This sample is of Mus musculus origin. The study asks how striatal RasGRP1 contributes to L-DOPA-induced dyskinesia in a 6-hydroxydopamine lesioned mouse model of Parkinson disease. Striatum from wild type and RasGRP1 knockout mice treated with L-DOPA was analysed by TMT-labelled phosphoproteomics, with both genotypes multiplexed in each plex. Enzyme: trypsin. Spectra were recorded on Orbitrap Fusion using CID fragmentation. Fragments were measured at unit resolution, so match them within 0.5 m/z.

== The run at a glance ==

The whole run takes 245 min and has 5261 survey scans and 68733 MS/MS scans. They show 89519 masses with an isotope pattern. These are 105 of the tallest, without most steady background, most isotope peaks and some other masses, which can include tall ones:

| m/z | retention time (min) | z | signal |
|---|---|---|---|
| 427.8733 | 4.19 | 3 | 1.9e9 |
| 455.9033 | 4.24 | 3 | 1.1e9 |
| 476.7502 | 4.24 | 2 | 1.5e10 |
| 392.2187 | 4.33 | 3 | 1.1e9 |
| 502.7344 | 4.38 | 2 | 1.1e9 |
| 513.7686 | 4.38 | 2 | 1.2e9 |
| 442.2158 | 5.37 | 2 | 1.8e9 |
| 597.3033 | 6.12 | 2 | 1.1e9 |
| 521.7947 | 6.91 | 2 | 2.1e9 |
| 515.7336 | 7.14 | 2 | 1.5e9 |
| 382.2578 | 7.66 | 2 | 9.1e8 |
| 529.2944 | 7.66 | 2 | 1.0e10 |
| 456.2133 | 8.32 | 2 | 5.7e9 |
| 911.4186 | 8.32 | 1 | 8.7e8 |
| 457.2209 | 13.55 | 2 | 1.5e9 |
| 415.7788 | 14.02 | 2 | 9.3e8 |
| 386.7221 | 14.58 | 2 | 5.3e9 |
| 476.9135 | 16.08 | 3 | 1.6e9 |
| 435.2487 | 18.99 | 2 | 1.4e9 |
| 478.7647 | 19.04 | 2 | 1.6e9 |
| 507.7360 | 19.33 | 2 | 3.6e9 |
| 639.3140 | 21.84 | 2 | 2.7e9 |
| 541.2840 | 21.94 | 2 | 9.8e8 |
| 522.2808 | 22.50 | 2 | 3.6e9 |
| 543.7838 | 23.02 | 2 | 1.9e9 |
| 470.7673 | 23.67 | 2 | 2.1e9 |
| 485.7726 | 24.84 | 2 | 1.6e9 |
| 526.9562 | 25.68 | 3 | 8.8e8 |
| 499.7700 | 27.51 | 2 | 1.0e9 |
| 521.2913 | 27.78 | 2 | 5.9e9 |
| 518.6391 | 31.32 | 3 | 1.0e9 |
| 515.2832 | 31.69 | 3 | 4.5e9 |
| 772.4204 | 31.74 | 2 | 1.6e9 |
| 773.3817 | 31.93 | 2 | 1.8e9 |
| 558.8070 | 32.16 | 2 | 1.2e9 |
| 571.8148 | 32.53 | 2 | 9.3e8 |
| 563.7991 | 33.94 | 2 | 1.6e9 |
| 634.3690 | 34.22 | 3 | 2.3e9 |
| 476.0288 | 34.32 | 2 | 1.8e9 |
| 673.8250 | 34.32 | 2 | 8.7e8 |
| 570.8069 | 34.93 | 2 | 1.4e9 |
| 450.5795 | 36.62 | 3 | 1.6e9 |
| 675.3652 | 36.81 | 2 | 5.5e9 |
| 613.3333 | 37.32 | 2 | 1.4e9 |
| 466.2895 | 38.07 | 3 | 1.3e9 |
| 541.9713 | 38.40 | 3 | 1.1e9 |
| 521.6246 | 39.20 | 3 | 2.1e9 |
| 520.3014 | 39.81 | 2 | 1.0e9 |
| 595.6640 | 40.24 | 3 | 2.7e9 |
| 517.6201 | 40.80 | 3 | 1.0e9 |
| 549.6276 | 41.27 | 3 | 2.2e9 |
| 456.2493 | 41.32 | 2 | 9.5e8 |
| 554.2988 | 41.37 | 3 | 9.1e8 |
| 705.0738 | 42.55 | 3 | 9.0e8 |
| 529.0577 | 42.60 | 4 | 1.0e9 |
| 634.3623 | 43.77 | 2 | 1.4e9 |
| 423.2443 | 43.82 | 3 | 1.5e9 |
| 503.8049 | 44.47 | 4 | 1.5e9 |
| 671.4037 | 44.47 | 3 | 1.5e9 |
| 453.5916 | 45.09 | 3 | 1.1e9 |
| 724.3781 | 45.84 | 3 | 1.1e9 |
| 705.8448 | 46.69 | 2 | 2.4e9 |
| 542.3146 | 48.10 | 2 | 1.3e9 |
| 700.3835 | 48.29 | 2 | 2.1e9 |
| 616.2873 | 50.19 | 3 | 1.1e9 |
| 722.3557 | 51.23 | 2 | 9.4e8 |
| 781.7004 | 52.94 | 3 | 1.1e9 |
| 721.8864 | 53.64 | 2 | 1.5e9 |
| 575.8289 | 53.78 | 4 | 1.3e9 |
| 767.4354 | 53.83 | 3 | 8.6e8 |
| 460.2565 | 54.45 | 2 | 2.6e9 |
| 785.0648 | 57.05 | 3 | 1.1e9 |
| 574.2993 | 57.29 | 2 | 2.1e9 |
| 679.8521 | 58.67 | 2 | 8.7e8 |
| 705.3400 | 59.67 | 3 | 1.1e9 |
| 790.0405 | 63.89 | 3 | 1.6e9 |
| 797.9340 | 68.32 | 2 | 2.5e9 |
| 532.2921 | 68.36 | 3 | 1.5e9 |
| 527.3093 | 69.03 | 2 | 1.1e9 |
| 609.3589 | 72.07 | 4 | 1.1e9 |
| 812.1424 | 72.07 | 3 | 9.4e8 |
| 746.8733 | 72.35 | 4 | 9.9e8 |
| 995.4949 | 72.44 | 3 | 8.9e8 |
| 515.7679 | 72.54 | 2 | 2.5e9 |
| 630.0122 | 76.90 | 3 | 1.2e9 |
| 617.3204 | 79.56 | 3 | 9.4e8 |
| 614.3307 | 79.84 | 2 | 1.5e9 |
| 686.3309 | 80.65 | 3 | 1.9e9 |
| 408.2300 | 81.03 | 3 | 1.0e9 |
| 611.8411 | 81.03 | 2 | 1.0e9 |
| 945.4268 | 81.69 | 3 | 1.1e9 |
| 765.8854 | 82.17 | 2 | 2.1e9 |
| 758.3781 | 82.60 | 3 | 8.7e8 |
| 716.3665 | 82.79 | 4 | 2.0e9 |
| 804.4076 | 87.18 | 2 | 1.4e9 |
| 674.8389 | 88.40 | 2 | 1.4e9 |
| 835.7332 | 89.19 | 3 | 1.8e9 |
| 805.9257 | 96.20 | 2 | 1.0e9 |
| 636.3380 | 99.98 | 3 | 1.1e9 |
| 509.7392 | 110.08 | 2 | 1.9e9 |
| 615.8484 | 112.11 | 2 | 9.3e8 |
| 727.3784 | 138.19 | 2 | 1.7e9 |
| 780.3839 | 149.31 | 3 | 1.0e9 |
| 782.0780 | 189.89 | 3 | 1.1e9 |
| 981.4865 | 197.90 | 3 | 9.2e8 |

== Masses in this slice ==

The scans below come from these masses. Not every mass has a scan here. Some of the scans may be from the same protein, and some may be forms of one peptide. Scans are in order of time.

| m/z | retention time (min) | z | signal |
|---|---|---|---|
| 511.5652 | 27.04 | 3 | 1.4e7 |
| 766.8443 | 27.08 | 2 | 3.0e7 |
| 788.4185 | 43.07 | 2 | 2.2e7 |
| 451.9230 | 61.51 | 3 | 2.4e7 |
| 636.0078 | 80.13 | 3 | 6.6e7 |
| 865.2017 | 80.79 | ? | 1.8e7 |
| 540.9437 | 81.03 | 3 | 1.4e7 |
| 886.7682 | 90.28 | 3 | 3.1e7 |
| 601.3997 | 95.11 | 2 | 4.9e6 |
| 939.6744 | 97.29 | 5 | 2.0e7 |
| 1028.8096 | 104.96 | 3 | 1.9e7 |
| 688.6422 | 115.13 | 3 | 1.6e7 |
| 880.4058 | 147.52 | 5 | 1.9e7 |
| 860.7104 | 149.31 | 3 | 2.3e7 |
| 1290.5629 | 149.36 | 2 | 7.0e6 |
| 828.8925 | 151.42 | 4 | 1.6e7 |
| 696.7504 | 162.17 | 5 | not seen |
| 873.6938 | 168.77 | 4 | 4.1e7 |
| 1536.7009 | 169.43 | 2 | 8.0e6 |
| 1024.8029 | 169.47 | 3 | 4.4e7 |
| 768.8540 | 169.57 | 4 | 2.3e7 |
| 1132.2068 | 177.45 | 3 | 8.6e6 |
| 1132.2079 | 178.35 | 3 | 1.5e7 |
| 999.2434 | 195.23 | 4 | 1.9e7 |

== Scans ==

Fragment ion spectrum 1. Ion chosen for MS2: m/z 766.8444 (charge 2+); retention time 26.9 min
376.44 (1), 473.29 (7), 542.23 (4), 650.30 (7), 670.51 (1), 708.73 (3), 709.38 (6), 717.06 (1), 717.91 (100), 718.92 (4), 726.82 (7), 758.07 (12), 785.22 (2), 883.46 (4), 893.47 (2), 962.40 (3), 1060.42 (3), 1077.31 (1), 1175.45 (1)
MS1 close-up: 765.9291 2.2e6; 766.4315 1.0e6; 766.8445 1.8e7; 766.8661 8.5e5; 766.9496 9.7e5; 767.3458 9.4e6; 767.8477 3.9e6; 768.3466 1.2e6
ID: (tmt)-QDS(ph)QDNC(cam)K(tmt) [confident]
From: Raftlin-2 (Rftn2, Q8CHX7)
Explained peaks:
376.44	y1+
473.29	b2+
542.23	b3-H3PO4+
650.30	y3+
670.51	b4-H3PO4+
717.91	precursor-H3PO4++
758.07	precursor-H2O++
883.46	b5+
893.47	y5+
962.40	y6-H3PO4+
1060.42	y6+
1175.45	y7+

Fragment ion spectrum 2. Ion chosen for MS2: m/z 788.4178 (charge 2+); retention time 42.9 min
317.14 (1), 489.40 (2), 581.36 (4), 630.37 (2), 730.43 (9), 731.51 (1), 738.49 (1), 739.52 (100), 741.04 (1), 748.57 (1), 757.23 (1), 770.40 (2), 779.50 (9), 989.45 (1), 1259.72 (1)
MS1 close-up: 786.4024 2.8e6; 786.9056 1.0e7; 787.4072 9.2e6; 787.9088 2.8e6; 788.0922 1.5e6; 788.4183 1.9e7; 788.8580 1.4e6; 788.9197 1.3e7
ID: (tmt)-SPPGGT(ph)HGSLK(tmt) [leaning] or (tmt)-SPPGGTHGS(ph)LK(tmt) [doubtful]
From: Adhesion G protein-coupled receptor L1 (Adgrl1, Q80TR1)
Explained peaks for the leading candidate:
317.14	b1+
489.40	y2+
581.36	y10-H3PO4++
630.37	y10++
739.52	precursor-H3PO4++
770.40	y5+
779.50	precursor-H2O++
989.45	b9-H3PO4+

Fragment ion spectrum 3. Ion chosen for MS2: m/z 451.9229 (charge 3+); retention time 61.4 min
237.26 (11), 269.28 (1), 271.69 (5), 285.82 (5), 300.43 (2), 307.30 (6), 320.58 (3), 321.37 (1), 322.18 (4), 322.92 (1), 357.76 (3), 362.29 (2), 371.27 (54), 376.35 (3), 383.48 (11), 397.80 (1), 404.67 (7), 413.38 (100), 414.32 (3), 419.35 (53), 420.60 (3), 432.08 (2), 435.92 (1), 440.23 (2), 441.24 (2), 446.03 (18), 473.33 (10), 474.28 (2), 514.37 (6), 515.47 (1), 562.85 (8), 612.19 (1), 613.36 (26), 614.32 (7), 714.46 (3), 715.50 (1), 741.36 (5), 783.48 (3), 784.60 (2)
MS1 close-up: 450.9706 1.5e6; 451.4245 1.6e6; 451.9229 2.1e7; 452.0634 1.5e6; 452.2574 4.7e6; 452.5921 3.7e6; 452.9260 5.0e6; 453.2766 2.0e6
ID: (tmt)-ANVVTS(ph)PK(tmt) [confident]
From: Isoform 4 of Calcium/calmodulin-dependent protein kinase type II subunit delta (Camk2d, Q6PHZ2-5) (or a close relative)
Explained peaks:
237.26	y2++
271.69	y3-H3PO4++
307.30	b4++
322.18	y4-H3PO4++
357.76	b5++
371.27	y4++
376.35	y1+
419.35	precursor-H3PO4+++
446.03	precursor-H2O+++
473.33	y2+
474.28	y2+ M+1
514.37	b3+
515.47	b3+ M+1
613.36	b4+
614.32	b4+ M+1
714.46	b5+
715.50	b5+ M+1
741.36	y4+
783.48	b6-H3PO4+
784.60	b6-H3PO4+ M+1

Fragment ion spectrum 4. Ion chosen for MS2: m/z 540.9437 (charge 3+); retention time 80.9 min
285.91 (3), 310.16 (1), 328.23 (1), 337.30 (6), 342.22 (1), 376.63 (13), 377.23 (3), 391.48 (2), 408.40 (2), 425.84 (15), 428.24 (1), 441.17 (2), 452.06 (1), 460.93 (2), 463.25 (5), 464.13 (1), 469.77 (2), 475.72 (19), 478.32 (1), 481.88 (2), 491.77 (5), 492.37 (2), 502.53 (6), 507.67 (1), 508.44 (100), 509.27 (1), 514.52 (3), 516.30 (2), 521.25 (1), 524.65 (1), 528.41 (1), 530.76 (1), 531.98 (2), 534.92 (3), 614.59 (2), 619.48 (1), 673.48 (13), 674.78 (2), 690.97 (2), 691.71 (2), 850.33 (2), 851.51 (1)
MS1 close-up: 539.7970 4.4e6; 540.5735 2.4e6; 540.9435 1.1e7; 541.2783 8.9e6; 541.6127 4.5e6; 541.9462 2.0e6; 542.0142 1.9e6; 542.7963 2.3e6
ID: (tmt)-S(ph)RDLS(ph)PISK(tmt) [confident]
From: Voltage-dependent calcium channel gamma-3 subunit (Cacng3, Q9JJV5)
Explained peaks:
285.91	b3-H3PO4++
337.30	y4++
376.63	y8-H3PO4+++ or y1+
425.84	b5-H3PO4++
463.25	y2+
464.13	y2+ M+1
508.44	precursor-H3PO4+++
673.48	y4+

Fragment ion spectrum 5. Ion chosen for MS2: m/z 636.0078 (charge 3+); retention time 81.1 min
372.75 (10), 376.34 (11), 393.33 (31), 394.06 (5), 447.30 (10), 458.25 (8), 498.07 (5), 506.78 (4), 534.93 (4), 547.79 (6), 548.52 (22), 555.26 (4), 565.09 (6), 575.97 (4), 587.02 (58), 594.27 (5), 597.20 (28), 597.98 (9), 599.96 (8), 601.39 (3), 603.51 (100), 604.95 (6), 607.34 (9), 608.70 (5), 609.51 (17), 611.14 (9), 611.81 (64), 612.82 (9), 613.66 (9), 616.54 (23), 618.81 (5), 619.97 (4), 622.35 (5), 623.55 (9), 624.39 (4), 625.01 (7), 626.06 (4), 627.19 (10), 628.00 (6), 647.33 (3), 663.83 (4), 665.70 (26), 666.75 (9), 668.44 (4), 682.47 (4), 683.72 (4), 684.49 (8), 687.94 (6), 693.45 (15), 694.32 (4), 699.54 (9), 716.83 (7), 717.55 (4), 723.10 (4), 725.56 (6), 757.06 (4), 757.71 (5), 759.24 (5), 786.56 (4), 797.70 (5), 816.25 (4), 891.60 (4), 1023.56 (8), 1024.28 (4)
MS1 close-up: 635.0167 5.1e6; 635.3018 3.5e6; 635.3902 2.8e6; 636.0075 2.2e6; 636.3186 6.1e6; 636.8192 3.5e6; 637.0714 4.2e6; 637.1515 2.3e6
ID: none found

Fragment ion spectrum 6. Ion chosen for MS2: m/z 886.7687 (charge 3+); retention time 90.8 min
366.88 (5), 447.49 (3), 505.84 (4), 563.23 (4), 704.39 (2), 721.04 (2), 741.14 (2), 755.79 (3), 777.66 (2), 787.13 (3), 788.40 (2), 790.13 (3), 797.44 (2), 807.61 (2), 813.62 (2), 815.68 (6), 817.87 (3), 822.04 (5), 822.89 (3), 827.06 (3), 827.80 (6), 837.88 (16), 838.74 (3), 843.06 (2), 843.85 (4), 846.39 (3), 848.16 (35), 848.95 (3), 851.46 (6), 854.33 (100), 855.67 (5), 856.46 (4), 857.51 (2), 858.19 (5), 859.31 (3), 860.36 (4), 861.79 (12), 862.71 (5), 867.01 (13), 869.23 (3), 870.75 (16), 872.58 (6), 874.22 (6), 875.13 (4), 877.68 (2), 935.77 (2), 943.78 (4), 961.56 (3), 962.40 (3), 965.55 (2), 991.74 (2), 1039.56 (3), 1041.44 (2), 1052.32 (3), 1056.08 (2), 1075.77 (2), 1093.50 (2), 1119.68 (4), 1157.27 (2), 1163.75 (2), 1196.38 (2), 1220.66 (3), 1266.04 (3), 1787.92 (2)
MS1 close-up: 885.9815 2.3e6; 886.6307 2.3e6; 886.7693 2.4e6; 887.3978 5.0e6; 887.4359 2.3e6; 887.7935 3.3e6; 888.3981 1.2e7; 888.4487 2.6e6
ID: no peptide assigned

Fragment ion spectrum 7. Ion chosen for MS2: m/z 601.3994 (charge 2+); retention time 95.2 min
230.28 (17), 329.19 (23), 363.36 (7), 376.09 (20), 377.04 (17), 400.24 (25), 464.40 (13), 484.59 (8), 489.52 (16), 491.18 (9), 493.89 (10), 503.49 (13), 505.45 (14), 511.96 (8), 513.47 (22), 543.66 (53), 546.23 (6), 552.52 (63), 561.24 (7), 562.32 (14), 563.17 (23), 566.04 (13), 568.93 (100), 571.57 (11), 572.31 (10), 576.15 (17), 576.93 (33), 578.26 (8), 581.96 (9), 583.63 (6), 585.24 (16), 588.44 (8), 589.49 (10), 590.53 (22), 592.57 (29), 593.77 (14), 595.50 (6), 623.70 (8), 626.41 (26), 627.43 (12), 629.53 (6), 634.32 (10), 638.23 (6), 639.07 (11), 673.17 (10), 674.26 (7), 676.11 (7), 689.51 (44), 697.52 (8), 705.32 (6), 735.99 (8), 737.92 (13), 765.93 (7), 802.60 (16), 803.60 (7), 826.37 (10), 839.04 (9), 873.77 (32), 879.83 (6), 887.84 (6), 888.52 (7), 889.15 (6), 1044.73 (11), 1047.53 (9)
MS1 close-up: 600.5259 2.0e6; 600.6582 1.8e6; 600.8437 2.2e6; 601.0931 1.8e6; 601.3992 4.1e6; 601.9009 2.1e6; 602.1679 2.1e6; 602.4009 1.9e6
ID: (tmt)-VAILAEK(tmt) [fairly confident]
From: AP-2 complex subunit alpha-1 (Ap2a1, P17426) (or a close relative)
Explained peaks:
329.19	b1+
376.09	y1+
400.24	b2+
505.45	y2+
513.47	b3+
576.15	y3+
592.57	precursor-H2O++
626.41	b4+
627.43	b4+ M+1
689.51	y4+
697.52	b5+
802.60	y5+
803.60	y5+ M+1
826.37	b6+
873.77	y6+

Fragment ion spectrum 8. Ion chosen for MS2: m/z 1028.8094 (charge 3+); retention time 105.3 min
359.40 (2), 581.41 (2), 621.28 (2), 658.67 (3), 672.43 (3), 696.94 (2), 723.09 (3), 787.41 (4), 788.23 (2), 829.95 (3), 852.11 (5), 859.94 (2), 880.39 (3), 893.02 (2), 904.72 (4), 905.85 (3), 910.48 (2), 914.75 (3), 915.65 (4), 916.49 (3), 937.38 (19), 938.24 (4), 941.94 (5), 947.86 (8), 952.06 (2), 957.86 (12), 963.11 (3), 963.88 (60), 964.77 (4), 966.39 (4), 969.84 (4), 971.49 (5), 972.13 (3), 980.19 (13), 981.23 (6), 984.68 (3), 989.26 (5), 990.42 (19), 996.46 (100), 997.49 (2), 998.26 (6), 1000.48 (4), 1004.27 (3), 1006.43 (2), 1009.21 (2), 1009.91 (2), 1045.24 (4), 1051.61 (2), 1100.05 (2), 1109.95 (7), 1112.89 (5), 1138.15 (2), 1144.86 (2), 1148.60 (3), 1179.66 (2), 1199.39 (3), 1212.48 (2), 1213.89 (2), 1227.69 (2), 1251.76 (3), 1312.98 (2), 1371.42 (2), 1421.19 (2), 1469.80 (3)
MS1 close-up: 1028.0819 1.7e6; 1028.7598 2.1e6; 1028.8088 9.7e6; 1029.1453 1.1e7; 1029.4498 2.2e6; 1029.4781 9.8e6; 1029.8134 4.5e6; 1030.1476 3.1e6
ID: (tmt)-K(tmt)LEK(tmt)EEEEGIS(ph)QES(ph)SEEEQ [leaning] or (tmt)-K(tmt)LEK(tmt)EEEEGIS(ph)QESS(ph)EEEQ [doubtful]
From: High mobility group protein HMG-I/HMG-Y (Hmga1, P17095)
Explained peaks for the leading candidate:
621.28	y5+
672.43	a2+
937.38	b10++ or b17+++
947.86	b18-H3PO4+++
971.49	b11-H3PO4++
980.19	b18+++
996.46	precursor-H3PO4+++
1045.24	y8+
1100.05	b13-H3PO4++
1212.48	y9+
1469.80	b18++

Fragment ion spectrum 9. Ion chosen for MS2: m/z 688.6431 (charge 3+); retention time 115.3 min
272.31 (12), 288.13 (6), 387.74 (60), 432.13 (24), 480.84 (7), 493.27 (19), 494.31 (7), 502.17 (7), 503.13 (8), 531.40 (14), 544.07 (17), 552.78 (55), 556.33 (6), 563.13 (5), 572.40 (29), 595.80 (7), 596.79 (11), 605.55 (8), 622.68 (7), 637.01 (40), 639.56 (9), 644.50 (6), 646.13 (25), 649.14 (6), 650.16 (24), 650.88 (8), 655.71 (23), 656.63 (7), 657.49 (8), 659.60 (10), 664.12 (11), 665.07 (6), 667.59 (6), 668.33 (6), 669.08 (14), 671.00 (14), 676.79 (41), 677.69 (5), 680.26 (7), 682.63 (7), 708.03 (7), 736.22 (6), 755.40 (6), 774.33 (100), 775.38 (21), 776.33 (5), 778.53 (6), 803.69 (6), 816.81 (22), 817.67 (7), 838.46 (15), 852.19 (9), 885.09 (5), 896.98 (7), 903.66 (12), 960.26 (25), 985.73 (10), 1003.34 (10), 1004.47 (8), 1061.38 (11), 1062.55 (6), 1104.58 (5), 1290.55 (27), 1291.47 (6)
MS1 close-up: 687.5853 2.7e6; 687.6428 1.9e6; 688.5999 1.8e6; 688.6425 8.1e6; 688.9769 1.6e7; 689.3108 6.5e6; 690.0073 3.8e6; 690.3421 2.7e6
ID: (tmt)-AS(ph)SVTTFTGEPNMC(cam)PR [leaning] or (tmt)-ASS(ph)VTTFTGEPNMC(cam)PR [doubtful] or (tmt)-ASSVT(ph)TFTGEPNMC(cam)PR [doubtful]
From: Cysteine-rich protein 2 (Crip2, Q9DCT8)
Explained peaks for the leading candidate:
272.31	y2+
387.74	y6++
432.13	y3+
480.84	y8++
531.40	y9++
552.78	b8++
556.33	b4-H3PO4+
563.13	y4+
572.40	b9-H2O++
595.80	y10-H2O++
596.79	b10-H3PO4++
637.01	b10-H2O++
646.13	b10++ or y11-H2O++
655.71	y11++
657.49	b5-H3PO4+
774.33	y6+
775.38	y6+ M+1
816.81	b13++
838.46	b6-H2O+
960.26	y8+
1003.34	b7+
1061.38	y9+
1062.55	y9+ M+1
1104.58	b8+
1290.55	b10+

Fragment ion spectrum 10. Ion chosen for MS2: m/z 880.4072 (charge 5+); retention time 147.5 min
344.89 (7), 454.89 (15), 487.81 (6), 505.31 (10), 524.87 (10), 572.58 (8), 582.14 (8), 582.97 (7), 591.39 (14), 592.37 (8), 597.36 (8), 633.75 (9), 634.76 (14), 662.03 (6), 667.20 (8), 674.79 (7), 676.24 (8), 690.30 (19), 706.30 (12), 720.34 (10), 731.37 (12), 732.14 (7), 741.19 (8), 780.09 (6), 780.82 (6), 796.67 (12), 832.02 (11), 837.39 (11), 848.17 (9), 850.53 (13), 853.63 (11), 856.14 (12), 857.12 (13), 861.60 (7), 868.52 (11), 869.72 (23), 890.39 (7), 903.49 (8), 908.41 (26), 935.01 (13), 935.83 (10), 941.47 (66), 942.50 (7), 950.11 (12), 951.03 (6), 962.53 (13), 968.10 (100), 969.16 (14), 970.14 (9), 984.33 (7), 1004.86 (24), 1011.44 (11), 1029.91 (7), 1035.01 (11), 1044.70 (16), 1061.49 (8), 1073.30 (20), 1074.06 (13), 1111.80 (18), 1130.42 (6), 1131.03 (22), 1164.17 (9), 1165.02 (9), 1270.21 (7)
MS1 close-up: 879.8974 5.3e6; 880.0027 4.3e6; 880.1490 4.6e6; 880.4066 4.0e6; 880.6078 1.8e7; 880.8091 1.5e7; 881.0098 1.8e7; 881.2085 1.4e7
ID: (tmt)-MSLEFATGDSTQPN(deam)GGLSHTGT(ph)PK(tmt)PPGVQMDQPC(cam)C(cam)R [leaning] or (tmt)-MSLEFATGDSTQPNGGLSHTGT(ph)PK(tmt)PPGVQMDQPC(cam)C(cam)R isolated at M+1 [doubtful] or (tmt)-MSLEFATGDSTQPNGGLSHTGT(ph)PK(tmt)PPGVQ(deam)MDQPC(cam)C(cam)R [doubtful]
From: Endophilin-A1 (Sh3gl2, Q62420), if the peptide is right
Explained peaks for the leading candidate:
597.36	y9++
690.30	b4+
720.34	y5+
837.39	b5+
890.39	b6-H2O+
908.41	b6+
950.11	y14++
968.10	y24+++
1073.30	y27+++
1111.80	y28+++

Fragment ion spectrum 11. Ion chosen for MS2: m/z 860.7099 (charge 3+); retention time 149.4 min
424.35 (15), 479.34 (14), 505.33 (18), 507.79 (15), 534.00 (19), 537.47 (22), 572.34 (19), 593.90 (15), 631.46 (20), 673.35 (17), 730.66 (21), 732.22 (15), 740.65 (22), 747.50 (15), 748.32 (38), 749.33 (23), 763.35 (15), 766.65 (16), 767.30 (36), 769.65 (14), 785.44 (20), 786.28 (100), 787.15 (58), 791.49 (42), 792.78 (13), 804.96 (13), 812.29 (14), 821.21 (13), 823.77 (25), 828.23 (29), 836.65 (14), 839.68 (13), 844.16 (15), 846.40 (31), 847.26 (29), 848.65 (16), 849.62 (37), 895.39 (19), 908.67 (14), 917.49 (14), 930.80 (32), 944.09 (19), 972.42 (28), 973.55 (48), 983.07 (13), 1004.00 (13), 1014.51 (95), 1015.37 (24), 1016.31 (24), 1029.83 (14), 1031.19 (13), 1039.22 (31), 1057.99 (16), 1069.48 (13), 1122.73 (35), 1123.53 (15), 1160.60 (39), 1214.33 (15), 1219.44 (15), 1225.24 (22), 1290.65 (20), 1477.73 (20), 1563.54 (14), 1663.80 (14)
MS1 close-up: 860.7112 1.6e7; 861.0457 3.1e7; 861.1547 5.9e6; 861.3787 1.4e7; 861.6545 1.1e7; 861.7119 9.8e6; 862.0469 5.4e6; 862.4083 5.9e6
ID: (tmt)-DNLTLWTSENQGDEGDAGEGEN [fairly confident]
From: 14-3-3 protein beta/alpha (Ywhab, Q9CQV8)
Explained peaks:
505.33	y5+
572.34	b3+
673.35	b4+
748.32	y8+
749.33	y8+ M+1
766.65	b11++
786.28	b5+
787.15	b5+ M+1
972.42	b6+
1057.99	b18-H2O++
1122.73	b19-H2O++
1160.60	b8+

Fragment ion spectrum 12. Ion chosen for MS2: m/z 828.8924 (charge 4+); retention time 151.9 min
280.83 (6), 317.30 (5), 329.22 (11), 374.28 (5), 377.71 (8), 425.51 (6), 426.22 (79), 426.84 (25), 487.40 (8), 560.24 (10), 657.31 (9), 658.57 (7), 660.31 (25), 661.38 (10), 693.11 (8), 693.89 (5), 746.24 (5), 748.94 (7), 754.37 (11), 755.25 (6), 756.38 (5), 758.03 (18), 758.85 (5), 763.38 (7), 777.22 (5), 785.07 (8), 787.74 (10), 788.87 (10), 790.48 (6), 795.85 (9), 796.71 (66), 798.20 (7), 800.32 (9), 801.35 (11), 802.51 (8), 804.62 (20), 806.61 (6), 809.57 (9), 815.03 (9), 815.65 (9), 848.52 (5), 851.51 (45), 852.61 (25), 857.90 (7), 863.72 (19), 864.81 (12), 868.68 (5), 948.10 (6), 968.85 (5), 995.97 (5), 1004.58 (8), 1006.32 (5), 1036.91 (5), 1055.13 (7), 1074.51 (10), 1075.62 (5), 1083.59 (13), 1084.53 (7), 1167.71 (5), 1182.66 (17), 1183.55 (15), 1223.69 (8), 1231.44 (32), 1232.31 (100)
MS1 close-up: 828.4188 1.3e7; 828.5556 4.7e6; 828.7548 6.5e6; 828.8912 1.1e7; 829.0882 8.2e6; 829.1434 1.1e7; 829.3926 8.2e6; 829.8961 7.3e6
ID: (tmt)-FPVREDLS(ph)DVTDEDT(ph)GPAQPPPPSK(tmt) [tentative] or (tmt)-FPVREDLSDVT(ph)DEDT(ph)GPAQPPPPSK(tmt) [tentative] or (tmt)-FPVREDLS(ph)DVT(ph)DEDTGPAQPPPPSK(tmt) [doubtful]
From: Rab-like protein 6 (Rabl6, Q5U3K5)
Explained peaks for the leading candidate:
280.83	y3++
329.22	y4++
377.71	y5++
426.22	y6++
487.40	b6++
560.24	y3+
657.31	y4+
754.37	y5+
755.25	y5+ M+1
785.07	b11++
804.62	precursor-H3PO4++++
815.65	y13++
851.51	y6+
852.61	y6+ M+1
857.90	b13-H3PO4++
1055.13	b15++
1074.51	b16-H2O++
1083.59	b16++
1167.71	b18++
1182.66	b19-H3PO4++
1231.44	b19++

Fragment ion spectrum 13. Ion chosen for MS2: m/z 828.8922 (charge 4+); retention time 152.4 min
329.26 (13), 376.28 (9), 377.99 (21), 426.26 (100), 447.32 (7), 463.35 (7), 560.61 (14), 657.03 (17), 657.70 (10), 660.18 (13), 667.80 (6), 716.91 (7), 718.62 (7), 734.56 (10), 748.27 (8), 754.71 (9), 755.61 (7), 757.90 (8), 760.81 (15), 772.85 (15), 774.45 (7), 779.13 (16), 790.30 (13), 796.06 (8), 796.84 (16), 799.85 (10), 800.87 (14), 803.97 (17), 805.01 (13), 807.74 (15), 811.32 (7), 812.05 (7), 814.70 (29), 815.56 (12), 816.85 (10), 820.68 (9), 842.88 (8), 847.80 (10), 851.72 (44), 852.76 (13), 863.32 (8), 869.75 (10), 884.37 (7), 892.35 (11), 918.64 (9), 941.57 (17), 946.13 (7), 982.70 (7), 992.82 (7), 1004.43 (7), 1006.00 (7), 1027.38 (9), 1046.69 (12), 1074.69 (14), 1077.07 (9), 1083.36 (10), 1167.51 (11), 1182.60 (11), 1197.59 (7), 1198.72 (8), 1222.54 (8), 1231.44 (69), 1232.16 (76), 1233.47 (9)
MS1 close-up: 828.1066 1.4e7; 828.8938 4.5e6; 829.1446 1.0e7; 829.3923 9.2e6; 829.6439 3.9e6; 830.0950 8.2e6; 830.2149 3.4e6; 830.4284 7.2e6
ID: (tmt)-FPVREDLS(ph)DVT(ph)DEDTGPAQPPPPSK(tmt) [tentative] or (tmt)-FPVREDLS(ph)DVTDEDT(ph)GPAQPPPPSK(tmt) [doubtful] or (tmt)-FPVREDLSDVT(ph)DEDT(ph)GPAQPPPPSK(tmt) [doubtful]
From: Rab-like protein 6 (Rabl6, Q5U3K5)
Explained peaks for the leading candidate:
376.28	y1+
377.99	y5++
426.26	y6++
463.35	y2+
560.61	y3+
657.70	y4+
734.56	b10++
754.71	y5+
851.72	y6+
852.76	y6+ M+1
1004.43	b14++
1006.00	b15-H3PO4++
1074.69	b16-H2O++
1083.36	b17-H3PO4++ or b16++
1167.51	b18++
1182.60	b19-H3PO4++
1231.44	b20-H3PO4++ or b19++

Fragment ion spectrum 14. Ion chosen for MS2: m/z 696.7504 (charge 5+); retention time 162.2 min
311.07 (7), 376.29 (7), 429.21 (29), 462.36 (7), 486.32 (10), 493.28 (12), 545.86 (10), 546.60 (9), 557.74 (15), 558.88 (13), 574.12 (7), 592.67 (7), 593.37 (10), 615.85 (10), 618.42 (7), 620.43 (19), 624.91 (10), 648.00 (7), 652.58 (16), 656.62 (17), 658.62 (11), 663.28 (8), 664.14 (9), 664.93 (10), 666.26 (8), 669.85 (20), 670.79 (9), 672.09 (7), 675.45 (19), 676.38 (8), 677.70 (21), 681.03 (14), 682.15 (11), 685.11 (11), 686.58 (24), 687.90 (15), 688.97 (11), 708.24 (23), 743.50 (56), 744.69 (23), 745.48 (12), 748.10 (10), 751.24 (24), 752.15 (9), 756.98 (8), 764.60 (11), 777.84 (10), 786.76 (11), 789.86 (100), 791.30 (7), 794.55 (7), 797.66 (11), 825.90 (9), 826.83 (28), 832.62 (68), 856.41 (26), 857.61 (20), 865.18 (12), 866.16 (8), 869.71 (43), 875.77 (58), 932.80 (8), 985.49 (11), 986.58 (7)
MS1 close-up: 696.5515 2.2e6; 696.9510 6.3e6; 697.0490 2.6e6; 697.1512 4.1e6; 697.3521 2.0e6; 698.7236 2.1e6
ID: (tmt)-LTLEGLEEDEDDDDDK(tmt)VS(ph)PTVLHK(tmt) [leaning]
From: Glycerophosphocholine phosphodiesterase GPCPD1 (Gpcpd1, Q8C0L9), if the peptide is right
Explained peaks:
376.29	y1+
462.36	y6++
686.58	b4+
743.50	b5+
744.69	b5+ M+1
756.98	y16-H3PO4+++
789.86	y16+++
832.62	y17+++
875.77	y18+++

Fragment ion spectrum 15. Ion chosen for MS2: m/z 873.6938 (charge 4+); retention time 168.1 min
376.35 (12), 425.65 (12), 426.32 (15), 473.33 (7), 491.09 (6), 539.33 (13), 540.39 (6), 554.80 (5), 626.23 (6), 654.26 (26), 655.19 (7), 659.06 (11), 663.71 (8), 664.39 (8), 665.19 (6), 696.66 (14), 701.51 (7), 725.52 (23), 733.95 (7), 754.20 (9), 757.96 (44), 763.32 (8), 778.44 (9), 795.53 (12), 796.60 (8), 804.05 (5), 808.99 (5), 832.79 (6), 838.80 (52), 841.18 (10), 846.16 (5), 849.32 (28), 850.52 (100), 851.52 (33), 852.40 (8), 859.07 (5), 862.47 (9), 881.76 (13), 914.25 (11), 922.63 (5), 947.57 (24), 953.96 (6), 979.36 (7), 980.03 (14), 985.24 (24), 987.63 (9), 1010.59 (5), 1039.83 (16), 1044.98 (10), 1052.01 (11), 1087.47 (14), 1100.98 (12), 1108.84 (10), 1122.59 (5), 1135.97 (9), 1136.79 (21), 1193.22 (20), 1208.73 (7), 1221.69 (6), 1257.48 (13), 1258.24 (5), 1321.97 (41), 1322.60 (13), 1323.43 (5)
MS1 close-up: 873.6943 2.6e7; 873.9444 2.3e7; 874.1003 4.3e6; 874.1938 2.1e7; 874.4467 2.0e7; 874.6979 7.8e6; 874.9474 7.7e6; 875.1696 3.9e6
ID: no peptide assigned

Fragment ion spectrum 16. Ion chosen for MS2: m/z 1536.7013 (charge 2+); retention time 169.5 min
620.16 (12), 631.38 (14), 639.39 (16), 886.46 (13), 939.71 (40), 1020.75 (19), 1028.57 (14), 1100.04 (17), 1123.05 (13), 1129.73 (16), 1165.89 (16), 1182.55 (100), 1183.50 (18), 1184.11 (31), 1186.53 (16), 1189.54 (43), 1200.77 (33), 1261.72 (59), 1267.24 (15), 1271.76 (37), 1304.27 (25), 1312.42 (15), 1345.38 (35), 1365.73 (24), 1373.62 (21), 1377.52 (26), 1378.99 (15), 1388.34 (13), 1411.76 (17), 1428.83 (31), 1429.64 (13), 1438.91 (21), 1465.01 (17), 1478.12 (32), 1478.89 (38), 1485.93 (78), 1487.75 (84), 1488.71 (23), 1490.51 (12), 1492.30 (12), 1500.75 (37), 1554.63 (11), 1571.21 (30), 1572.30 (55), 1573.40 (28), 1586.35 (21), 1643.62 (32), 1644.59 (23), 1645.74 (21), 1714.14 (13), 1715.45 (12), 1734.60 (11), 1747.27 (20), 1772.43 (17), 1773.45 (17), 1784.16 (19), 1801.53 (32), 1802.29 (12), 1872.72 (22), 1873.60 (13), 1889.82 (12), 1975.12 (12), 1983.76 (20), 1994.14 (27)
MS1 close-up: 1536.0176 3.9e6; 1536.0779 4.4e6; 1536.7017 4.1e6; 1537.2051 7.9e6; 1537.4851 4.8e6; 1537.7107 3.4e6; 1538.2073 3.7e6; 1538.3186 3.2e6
ID: (ac)-AASAAATAAASAATAASAASGS(ph)PGSGEGSAGGEK(tmt) [fairly confident]
From: Transcription intermediary factor 1-beta (Trim28, Q62318)
Explained peaks:
639.39	b8-H2O+
886.46	b11+
1020.75	y9+
1028.57	b13+
1129.73	b14+
1182.55	b15-H2O+
1183.50	b15-H2O+ M+1
1200.77	b15+
1261.72	y12+
1271.76	b16+
1365.73	y30++
1411.76	b18-H2O+ or y13-NH3+
1428.83	y13+
1485.93	y14+
1487.75	precursor-H3PO4++
1500.75	b19+
1554.63	y15-H2O+
1643.62	y16+
1644.59	y16+ M+1
1801.53	y18+
1872.72	y19+
1873.60	y19+ M+1

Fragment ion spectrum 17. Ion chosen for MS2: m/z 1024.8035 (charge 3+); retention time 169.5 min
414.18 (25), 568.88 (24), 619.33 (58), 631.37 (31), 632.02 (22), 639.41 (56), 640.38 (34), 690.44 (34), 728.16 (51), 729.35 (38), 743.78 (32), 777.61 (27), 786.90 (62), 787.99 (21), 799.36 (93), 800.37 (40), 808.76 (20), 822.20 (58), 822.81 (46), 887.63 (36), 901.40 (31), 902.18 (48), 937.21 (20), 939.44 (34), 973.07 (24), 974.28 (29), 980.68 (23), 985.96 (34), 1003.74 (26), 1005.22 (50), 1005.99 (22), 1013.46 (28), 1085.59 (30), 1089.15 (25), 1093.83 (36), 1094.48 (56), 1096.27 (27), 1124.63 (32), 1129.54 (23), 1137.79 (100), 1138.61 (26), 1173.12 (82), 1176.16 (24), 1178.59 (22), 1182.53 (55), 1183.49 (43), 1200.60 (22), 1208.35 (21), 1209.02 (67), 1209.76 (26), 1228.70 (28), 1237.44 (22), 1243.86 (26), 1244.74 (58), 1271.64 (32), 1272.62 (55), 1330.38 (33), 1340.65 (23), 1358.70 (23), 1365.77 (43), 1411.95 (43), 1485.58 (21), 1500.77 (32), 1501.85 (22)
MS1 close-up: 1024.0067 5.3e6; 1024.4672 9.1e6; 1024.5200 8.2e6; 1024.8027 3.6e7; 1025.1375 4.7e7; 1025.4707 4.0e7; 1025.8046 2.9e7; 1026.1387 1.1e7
Same neutral mass as scan 16, in a different charge state and at about the same time. Recurring here: scan 16's b14+, b15+, b16+, b19+, y14+ and y30++.
ID: (ac)-AASAAATAAASAATAASAASGS(ph)PGSGEGSAGGEK(tmt) [fairly confident] or (ac)-AASAAATAAASAATAASAAS(ph)GSPGSGEGSAGGEK(tmt) [doubtful]
From: Transcription intermediary factor 1-beta (Trim28, Q62318)
Explained peaks for the leading candidate:
414.18	b5+
619.33	y4+
631.37	y12++
690.44	y5+
728.16	b9+
777.61	y6+
786.90	y15++
799.36	b10+
800.37	b10+ M+1
822.81	b21++
901.40	y18++
937.21	y19++
939.44	b12-H2O+
974.28	y21-H3PO4++ or b24-H2O++
1094.48	y23++
1129.54	b14+
1137.79	y24++
1173.12	y25++
1178.59	b30-H3PO4++
1200.60	b15+
1209.02	y26++
1271.64	b16+
1330.38	y29++
1358.70	b17+
1365.77	y30++
1485.58	y14+
1500.77	b19+
1501.85	b19+ M+1

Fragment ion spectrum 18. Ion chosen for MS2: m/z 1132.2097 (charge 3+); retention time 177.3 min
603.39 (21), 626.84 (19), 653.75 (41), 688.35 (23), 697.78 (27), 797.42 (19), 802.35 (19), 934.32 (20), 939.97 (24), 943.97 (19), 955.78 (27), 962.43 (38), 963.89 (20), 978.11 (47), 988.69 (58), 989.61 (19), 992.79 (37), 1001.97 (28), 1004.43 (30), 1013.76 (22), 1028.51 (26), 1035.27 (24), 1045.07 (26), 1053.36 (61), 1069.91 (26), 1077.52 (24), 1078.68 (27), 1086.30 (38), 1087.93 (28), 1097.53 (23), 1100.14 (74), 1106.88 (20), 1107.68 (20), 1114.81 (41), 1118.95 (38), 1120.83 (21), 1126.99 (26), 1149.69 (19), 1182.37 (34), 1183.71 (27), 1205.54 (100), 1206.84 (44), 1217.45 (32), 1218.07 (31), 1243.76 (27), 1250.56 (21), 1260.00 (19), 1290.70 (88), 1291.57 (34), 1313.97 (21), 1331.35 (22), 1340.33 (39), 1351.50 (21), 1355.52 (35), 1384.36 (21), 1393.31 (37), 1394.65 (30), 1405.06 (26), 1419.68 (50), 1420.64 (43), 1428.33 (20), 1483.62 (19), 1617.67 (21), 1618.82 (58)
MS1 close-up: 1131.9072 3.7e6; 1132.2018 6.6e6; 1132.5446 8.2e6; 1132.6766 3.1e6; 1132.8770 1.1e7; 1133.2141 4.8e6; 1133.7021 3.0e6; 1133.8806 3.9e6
ID: (tmt)-DTSSNDIN(deam)GGVEPTPSTVST(ph)PSPSADLLGLR [leaning]
From: AP-2 complex subunit alpha-1 (Ap2a1, P17426), if the peptide is right
Explained peaks:
797.42	y15++
939.97	y18++
962.43	b7+
988.69	y19++
1001.97	b18++
1028.51	y10+
1045.07	b19++
1053.36	y20++
1077.52	b8+
1107.68	y11-H2O+
1217.45	y24++
1290.70	b11+
1291.57	b11+ M+1
1331.35	y26++
1355.52	b25++
1394.65	y14-H3PO4+
1419.68	b12+
1420.64	b12+ M+1
1617.67	b14+

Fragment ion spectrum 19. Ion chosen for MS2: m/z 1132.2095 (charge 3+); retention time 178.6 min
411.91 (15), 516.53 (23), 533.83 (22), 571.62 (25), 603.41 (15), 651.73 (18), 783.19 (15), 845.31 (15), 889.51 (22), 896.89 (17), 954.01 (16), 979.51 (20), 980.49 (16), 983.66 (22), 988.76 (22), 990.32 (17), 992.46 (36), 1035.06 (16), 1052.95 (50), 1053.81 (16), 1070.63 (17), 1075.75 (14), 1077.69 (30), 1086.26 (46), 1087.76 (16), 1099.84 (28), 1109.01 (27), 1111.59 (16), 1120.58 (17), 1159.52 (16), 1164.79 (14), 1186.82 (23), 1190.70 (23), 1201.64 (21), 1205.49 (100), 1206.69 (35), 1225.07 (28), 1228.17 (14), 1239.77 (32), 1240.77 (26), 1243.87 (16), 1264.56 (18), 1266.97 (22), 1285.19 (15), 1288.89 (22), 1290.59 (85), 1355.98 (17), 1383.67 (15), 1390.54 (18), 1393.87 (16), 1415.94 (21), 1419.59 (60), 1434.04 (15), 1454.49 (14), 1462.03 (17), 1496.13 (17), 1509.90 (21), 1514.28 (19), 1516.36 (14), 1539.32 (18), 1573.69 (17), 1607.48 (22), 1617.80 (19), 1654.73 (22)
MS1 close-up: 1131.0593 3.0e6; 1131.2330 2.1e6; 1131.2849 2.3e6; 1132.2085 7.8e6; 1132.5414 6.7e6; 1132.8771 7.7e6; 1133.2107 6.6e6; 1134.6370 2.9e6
ID: (tmt)-DTSSNDIN(deam)GGVEPTPSTVSTPSPS(ph)ADLLGLR [tentative] or (tmt)-DTSSN(deam)DINGGVEPTPSTVSTPSPS(ph)ADLLGLR [doubtful]
From: AP-2 complex subunit alpha-1 (Ap2a1, P17426), if the peptide is right
Explained peaks for the leading candidate:
571.62	y5+
603.41	y11++ or b4-NH3+
889.51	y17++
988.76	y19++
992.46	b18-H2O++
1052.95	y20++
1077.69	b8+
1099.84	precursor-H3PO4+++
1159.52	y23++
1205.49	y11+
1290.59	b11+
1393.87	y13+
1419.59	b12+
1617.80	b14+

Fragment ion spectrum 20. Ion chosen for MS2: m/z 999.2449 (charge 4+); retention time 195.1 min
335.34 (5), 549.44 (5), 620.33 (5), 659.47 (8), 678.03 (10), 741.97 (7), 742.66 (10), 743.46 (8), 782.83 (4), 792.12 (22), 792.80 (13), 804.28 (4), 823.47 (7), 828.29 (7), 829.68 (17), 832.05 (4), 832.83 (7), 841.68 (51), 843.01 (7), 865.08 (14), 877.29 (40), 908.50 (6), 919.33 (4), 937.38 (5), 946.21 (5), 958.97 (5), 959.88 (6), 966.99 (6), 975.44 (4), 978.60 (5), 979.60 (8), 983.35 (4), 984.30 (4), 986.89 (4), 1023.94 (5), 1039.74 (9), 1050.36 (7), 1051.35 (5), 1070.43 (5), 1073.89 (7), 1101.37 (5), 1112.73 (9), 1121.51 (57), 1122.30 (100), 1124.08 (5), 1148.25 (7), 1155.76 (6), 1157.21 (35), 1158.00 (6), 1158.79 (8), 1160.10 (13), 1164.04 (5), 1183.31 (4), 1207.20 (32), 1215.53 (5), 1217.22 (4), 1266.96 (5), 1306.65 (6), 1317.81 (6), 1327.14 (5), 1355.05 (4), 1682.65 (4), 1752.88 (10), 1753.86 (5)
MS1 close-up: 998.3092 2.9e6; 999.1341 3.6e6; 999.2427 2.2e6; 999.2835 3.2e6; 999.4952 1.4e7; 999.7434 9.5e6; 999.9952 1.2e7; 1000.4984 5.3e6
ID: (tmt)-LAS(ph)PSGSTSSGLEVVAPEVTSAPVSGPGILDDSATIC(cam)R [doubtful] or (tmt)-LASPSGSTS(ph)SGLEVVAPEVTSAPVSGPGILDDSATIC(cam)R [doubtful] or (tmt)-LASPSGS(ph)TSSGLEVVAPEVTSAPVSGPGILDDSATIC(cam)R [doubtful] or (tmt)-LASPSGSTSS(ph)GLEVVAPEVTSAPVSGPGILDDSATIC(cam)R [doubtful]
From: Transcription intermediary factor 1-beta (Trim28, Q62318), if the peptide is right
Explained peaks for the leading candidate:
620.33	y5+
659.47	y12++
678.03	b4+ or b12++
742.66	b13++ or b14-H3PO4++
792.80	b15-H3PO4++
829.68	y16++
841.68	b15++ or b25-H3PO4+++
865.08	y17++
877.29	b16++
908.50	y18++
919.33	y8-H2O+
937.38	y8+
958.97	y19++
1039.74	b19++
1050.36	y9+
1051.35	y9+ M+1
1112.73	y22-H2O++
1121.51	y22++
1157.21	y23++
1160.10	b22-H2O++
1266.96	b24++
1752.88	b16+
1753.86	b16+ M+1

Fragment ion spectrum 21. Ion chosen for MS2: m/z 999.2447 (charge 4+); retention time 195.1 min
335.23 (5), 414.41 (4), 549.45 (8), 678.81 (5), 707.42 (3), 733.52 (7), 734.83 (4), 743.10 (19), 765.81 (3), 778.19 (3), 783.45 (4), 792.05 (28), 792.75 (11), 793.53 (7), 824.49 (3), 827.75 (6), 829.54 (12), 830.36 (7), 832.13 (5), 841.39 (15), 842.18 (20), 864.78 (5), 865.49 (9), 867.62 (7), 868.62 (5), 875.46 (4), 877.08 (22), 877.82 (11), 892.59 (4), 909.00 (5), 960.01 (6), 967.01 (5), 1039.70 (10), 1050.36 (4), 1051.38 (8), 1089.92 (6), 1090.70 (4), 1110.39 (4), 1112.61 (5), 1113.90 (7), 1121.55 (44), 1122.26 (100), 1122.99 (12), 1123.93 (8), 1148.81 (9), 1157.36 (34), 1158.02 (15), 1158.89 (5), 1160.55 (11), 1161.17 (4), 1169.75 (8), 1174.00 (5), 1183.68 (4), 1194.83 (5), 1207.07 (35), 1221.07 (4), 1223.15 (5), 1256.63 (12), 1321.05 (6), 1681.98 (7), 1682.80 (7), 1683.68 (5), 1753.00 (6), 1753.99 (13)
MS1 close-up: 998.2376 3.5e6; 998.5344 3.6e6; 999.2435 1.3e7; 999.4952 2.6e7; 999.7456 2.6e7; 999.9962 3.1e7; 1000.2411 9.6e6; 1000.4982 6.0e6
ID: (tmt)-LAS(ph)PSGSTSSGLEVVAPEVTSAPVSGPGILDDSATIC(cam)R [tentative] or (tmt)-LASPSGSTS(ph)SGLEVVAPEVTSAPVSGPGILDDSATIC(cam)R [doubtful] or (tmt)-LASPSGSTSS(ph)GLEVVAPEVTSAPVSGPGILDDSATIC(cam)R [doubtful] or (tmt)-LASPS(ph)GSTSSGLEVVAPEVTSAPVSGPGILDDSATIC(cam)R [doubtful]
From: Transcription intermediary factor 1-beta (Trim28, Q62318), if the peptide is right
Explained peaks for the leading candidate:
335.23	y2+
414.41	b2+
707.42	y6+
743.10	b14-H3PO4++
792.05	b14++
792.75	b15-H3PO4++
829.54	y16++
841.39	b15++
877.08	b16++
1039.70	b19++
1050.36	y9+
1112.61	y22-H2O++
1121.55	y22++
1157.36	y23++
1160.55	b22-H2O++ or b22-NH3++
1207.07	y24++
1256.63	b12-H3PO4+ or y25++
1681.98	b15+
1682.80	b15+ M+1
1753.00	b16+

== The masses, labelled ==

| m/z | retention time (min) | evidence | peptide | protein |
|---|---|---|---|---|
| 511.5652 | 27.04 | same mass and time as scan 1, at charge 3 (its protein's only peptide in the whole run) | (tmt)-QDS(ph)QDNC(cam)K(tmt) | Rftn2 (rests on one peptide) |
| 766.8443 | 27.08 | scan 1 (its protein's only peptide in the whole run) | (tmt)-QDS(ph)QDNC(cam)K(tmt) | Rftn2 (rests on one peptide) |
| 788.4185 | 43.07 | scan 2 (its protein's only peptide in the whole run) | (tmt)-SPPGGT(ph)HGSLK(tmt) (site uncertain) | Adgrl1 (rests on one peptide) |
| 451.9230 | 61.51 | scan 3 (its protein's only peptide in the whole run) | (tmt)-ANVVTS(ph)PK(tmt) | Camk2d (or a close relative) (rests on one peptide) |
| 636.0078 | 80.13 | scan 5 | unknown | - |
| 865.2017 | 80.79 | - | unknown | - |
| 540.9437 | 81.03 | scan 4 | (tmt)-S(ph)RDLS(ph)PISK(tmt) | Cacng3 |
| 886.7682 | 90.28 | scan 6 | unknown | - |
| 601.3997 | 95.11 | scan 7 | (tmt)-VAILAEK(tmt) | Ap2a1 (or a close relative) |
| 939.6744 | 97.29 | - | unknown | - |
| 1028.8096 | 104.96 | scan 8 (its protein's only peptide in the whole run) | (tmt)-K(tmt)LEK(tmt)EEEEGIS(ph)QES(ph)SEEEQ (site uncertain) | Hmga1 (rests on one peptide) |
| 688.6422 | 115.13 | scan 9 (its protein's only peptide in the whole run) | (tmt)-AS(ph)SVTTFTGEPNMC(cam)PR (site uncertain) | Crip2 (rests on one peptide) |
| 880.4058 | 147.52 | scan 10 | (tmt)-MSLEFATGDSTQPN(deam)GGLSHTGT(ph)PK(tmt)PPGVQMDQPC(cam)C(cam)R (uncertain) | Sh3gl2, if the peptide is right |
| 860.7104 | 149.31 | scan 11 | (tmt)-DNLTLWTSENQGDEGDAGEGEN | Ywhab |
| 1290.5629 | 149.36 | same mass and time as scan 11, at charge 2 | (tmt)-DNLTLWTSENQGDEGDAGEGEN | Ywhab |
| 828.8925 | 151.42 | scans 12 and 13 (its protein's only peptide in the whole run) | (tmt)-FPVREDLS(ph)DVT(ph)DEDTGPAQPPPPSK(tmt) (site uncertain) | Rabl6 (rests on one peptide) |
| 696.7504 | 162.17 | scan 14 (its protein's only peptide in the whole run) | (tmt)-LTLEGLEEDEDDDDDK(tmt)VS(ph)PTVLHK(tmt) (uncertain) | Gpcpd1, if the peptide is right (rests on one peptide) |
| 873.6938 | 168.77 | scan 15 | unknown | - |
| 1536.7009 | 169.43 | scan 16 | (ac)-AASAAATAAASAATAASAASGS(ph)PGSGEGSAGGEK(tmt) | Trim28 |
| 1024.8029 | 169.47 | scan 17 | (ac)-AASAAATAAASAATAASAASGS(ph)PGSGEGSAGGEK(tmt) (site uncertain) | Trim28 |
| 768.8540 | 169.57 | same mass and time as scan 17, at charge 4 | (ac)-AASAAATAAASAATAASAASGS(ph)PGSGEGSAGGEK(tmt) (site uncertain) | Trim28 |
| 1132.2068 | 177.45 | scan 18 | (tmt)-DTSSNDIN(deam)GGVEPTPSTVST(ph)PSPSADLLGLR (uncertain) | Ap2a1, if the peptide is right |
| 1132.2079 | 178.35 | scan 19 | (tmt)-DTSSNDIN(deam)GGVEPTPSTVSTPSPS(ph)ADLLGLR (only a guess) | Ap2a1, if the peptide is right |
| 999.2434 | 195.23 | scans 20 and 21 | (tmt)-LAS(ph)PSGSTSSGLEVVAPEVTSAPVSGPGILDDSATIC(cam)R (only a guess) | Trim28, if the peptide is right |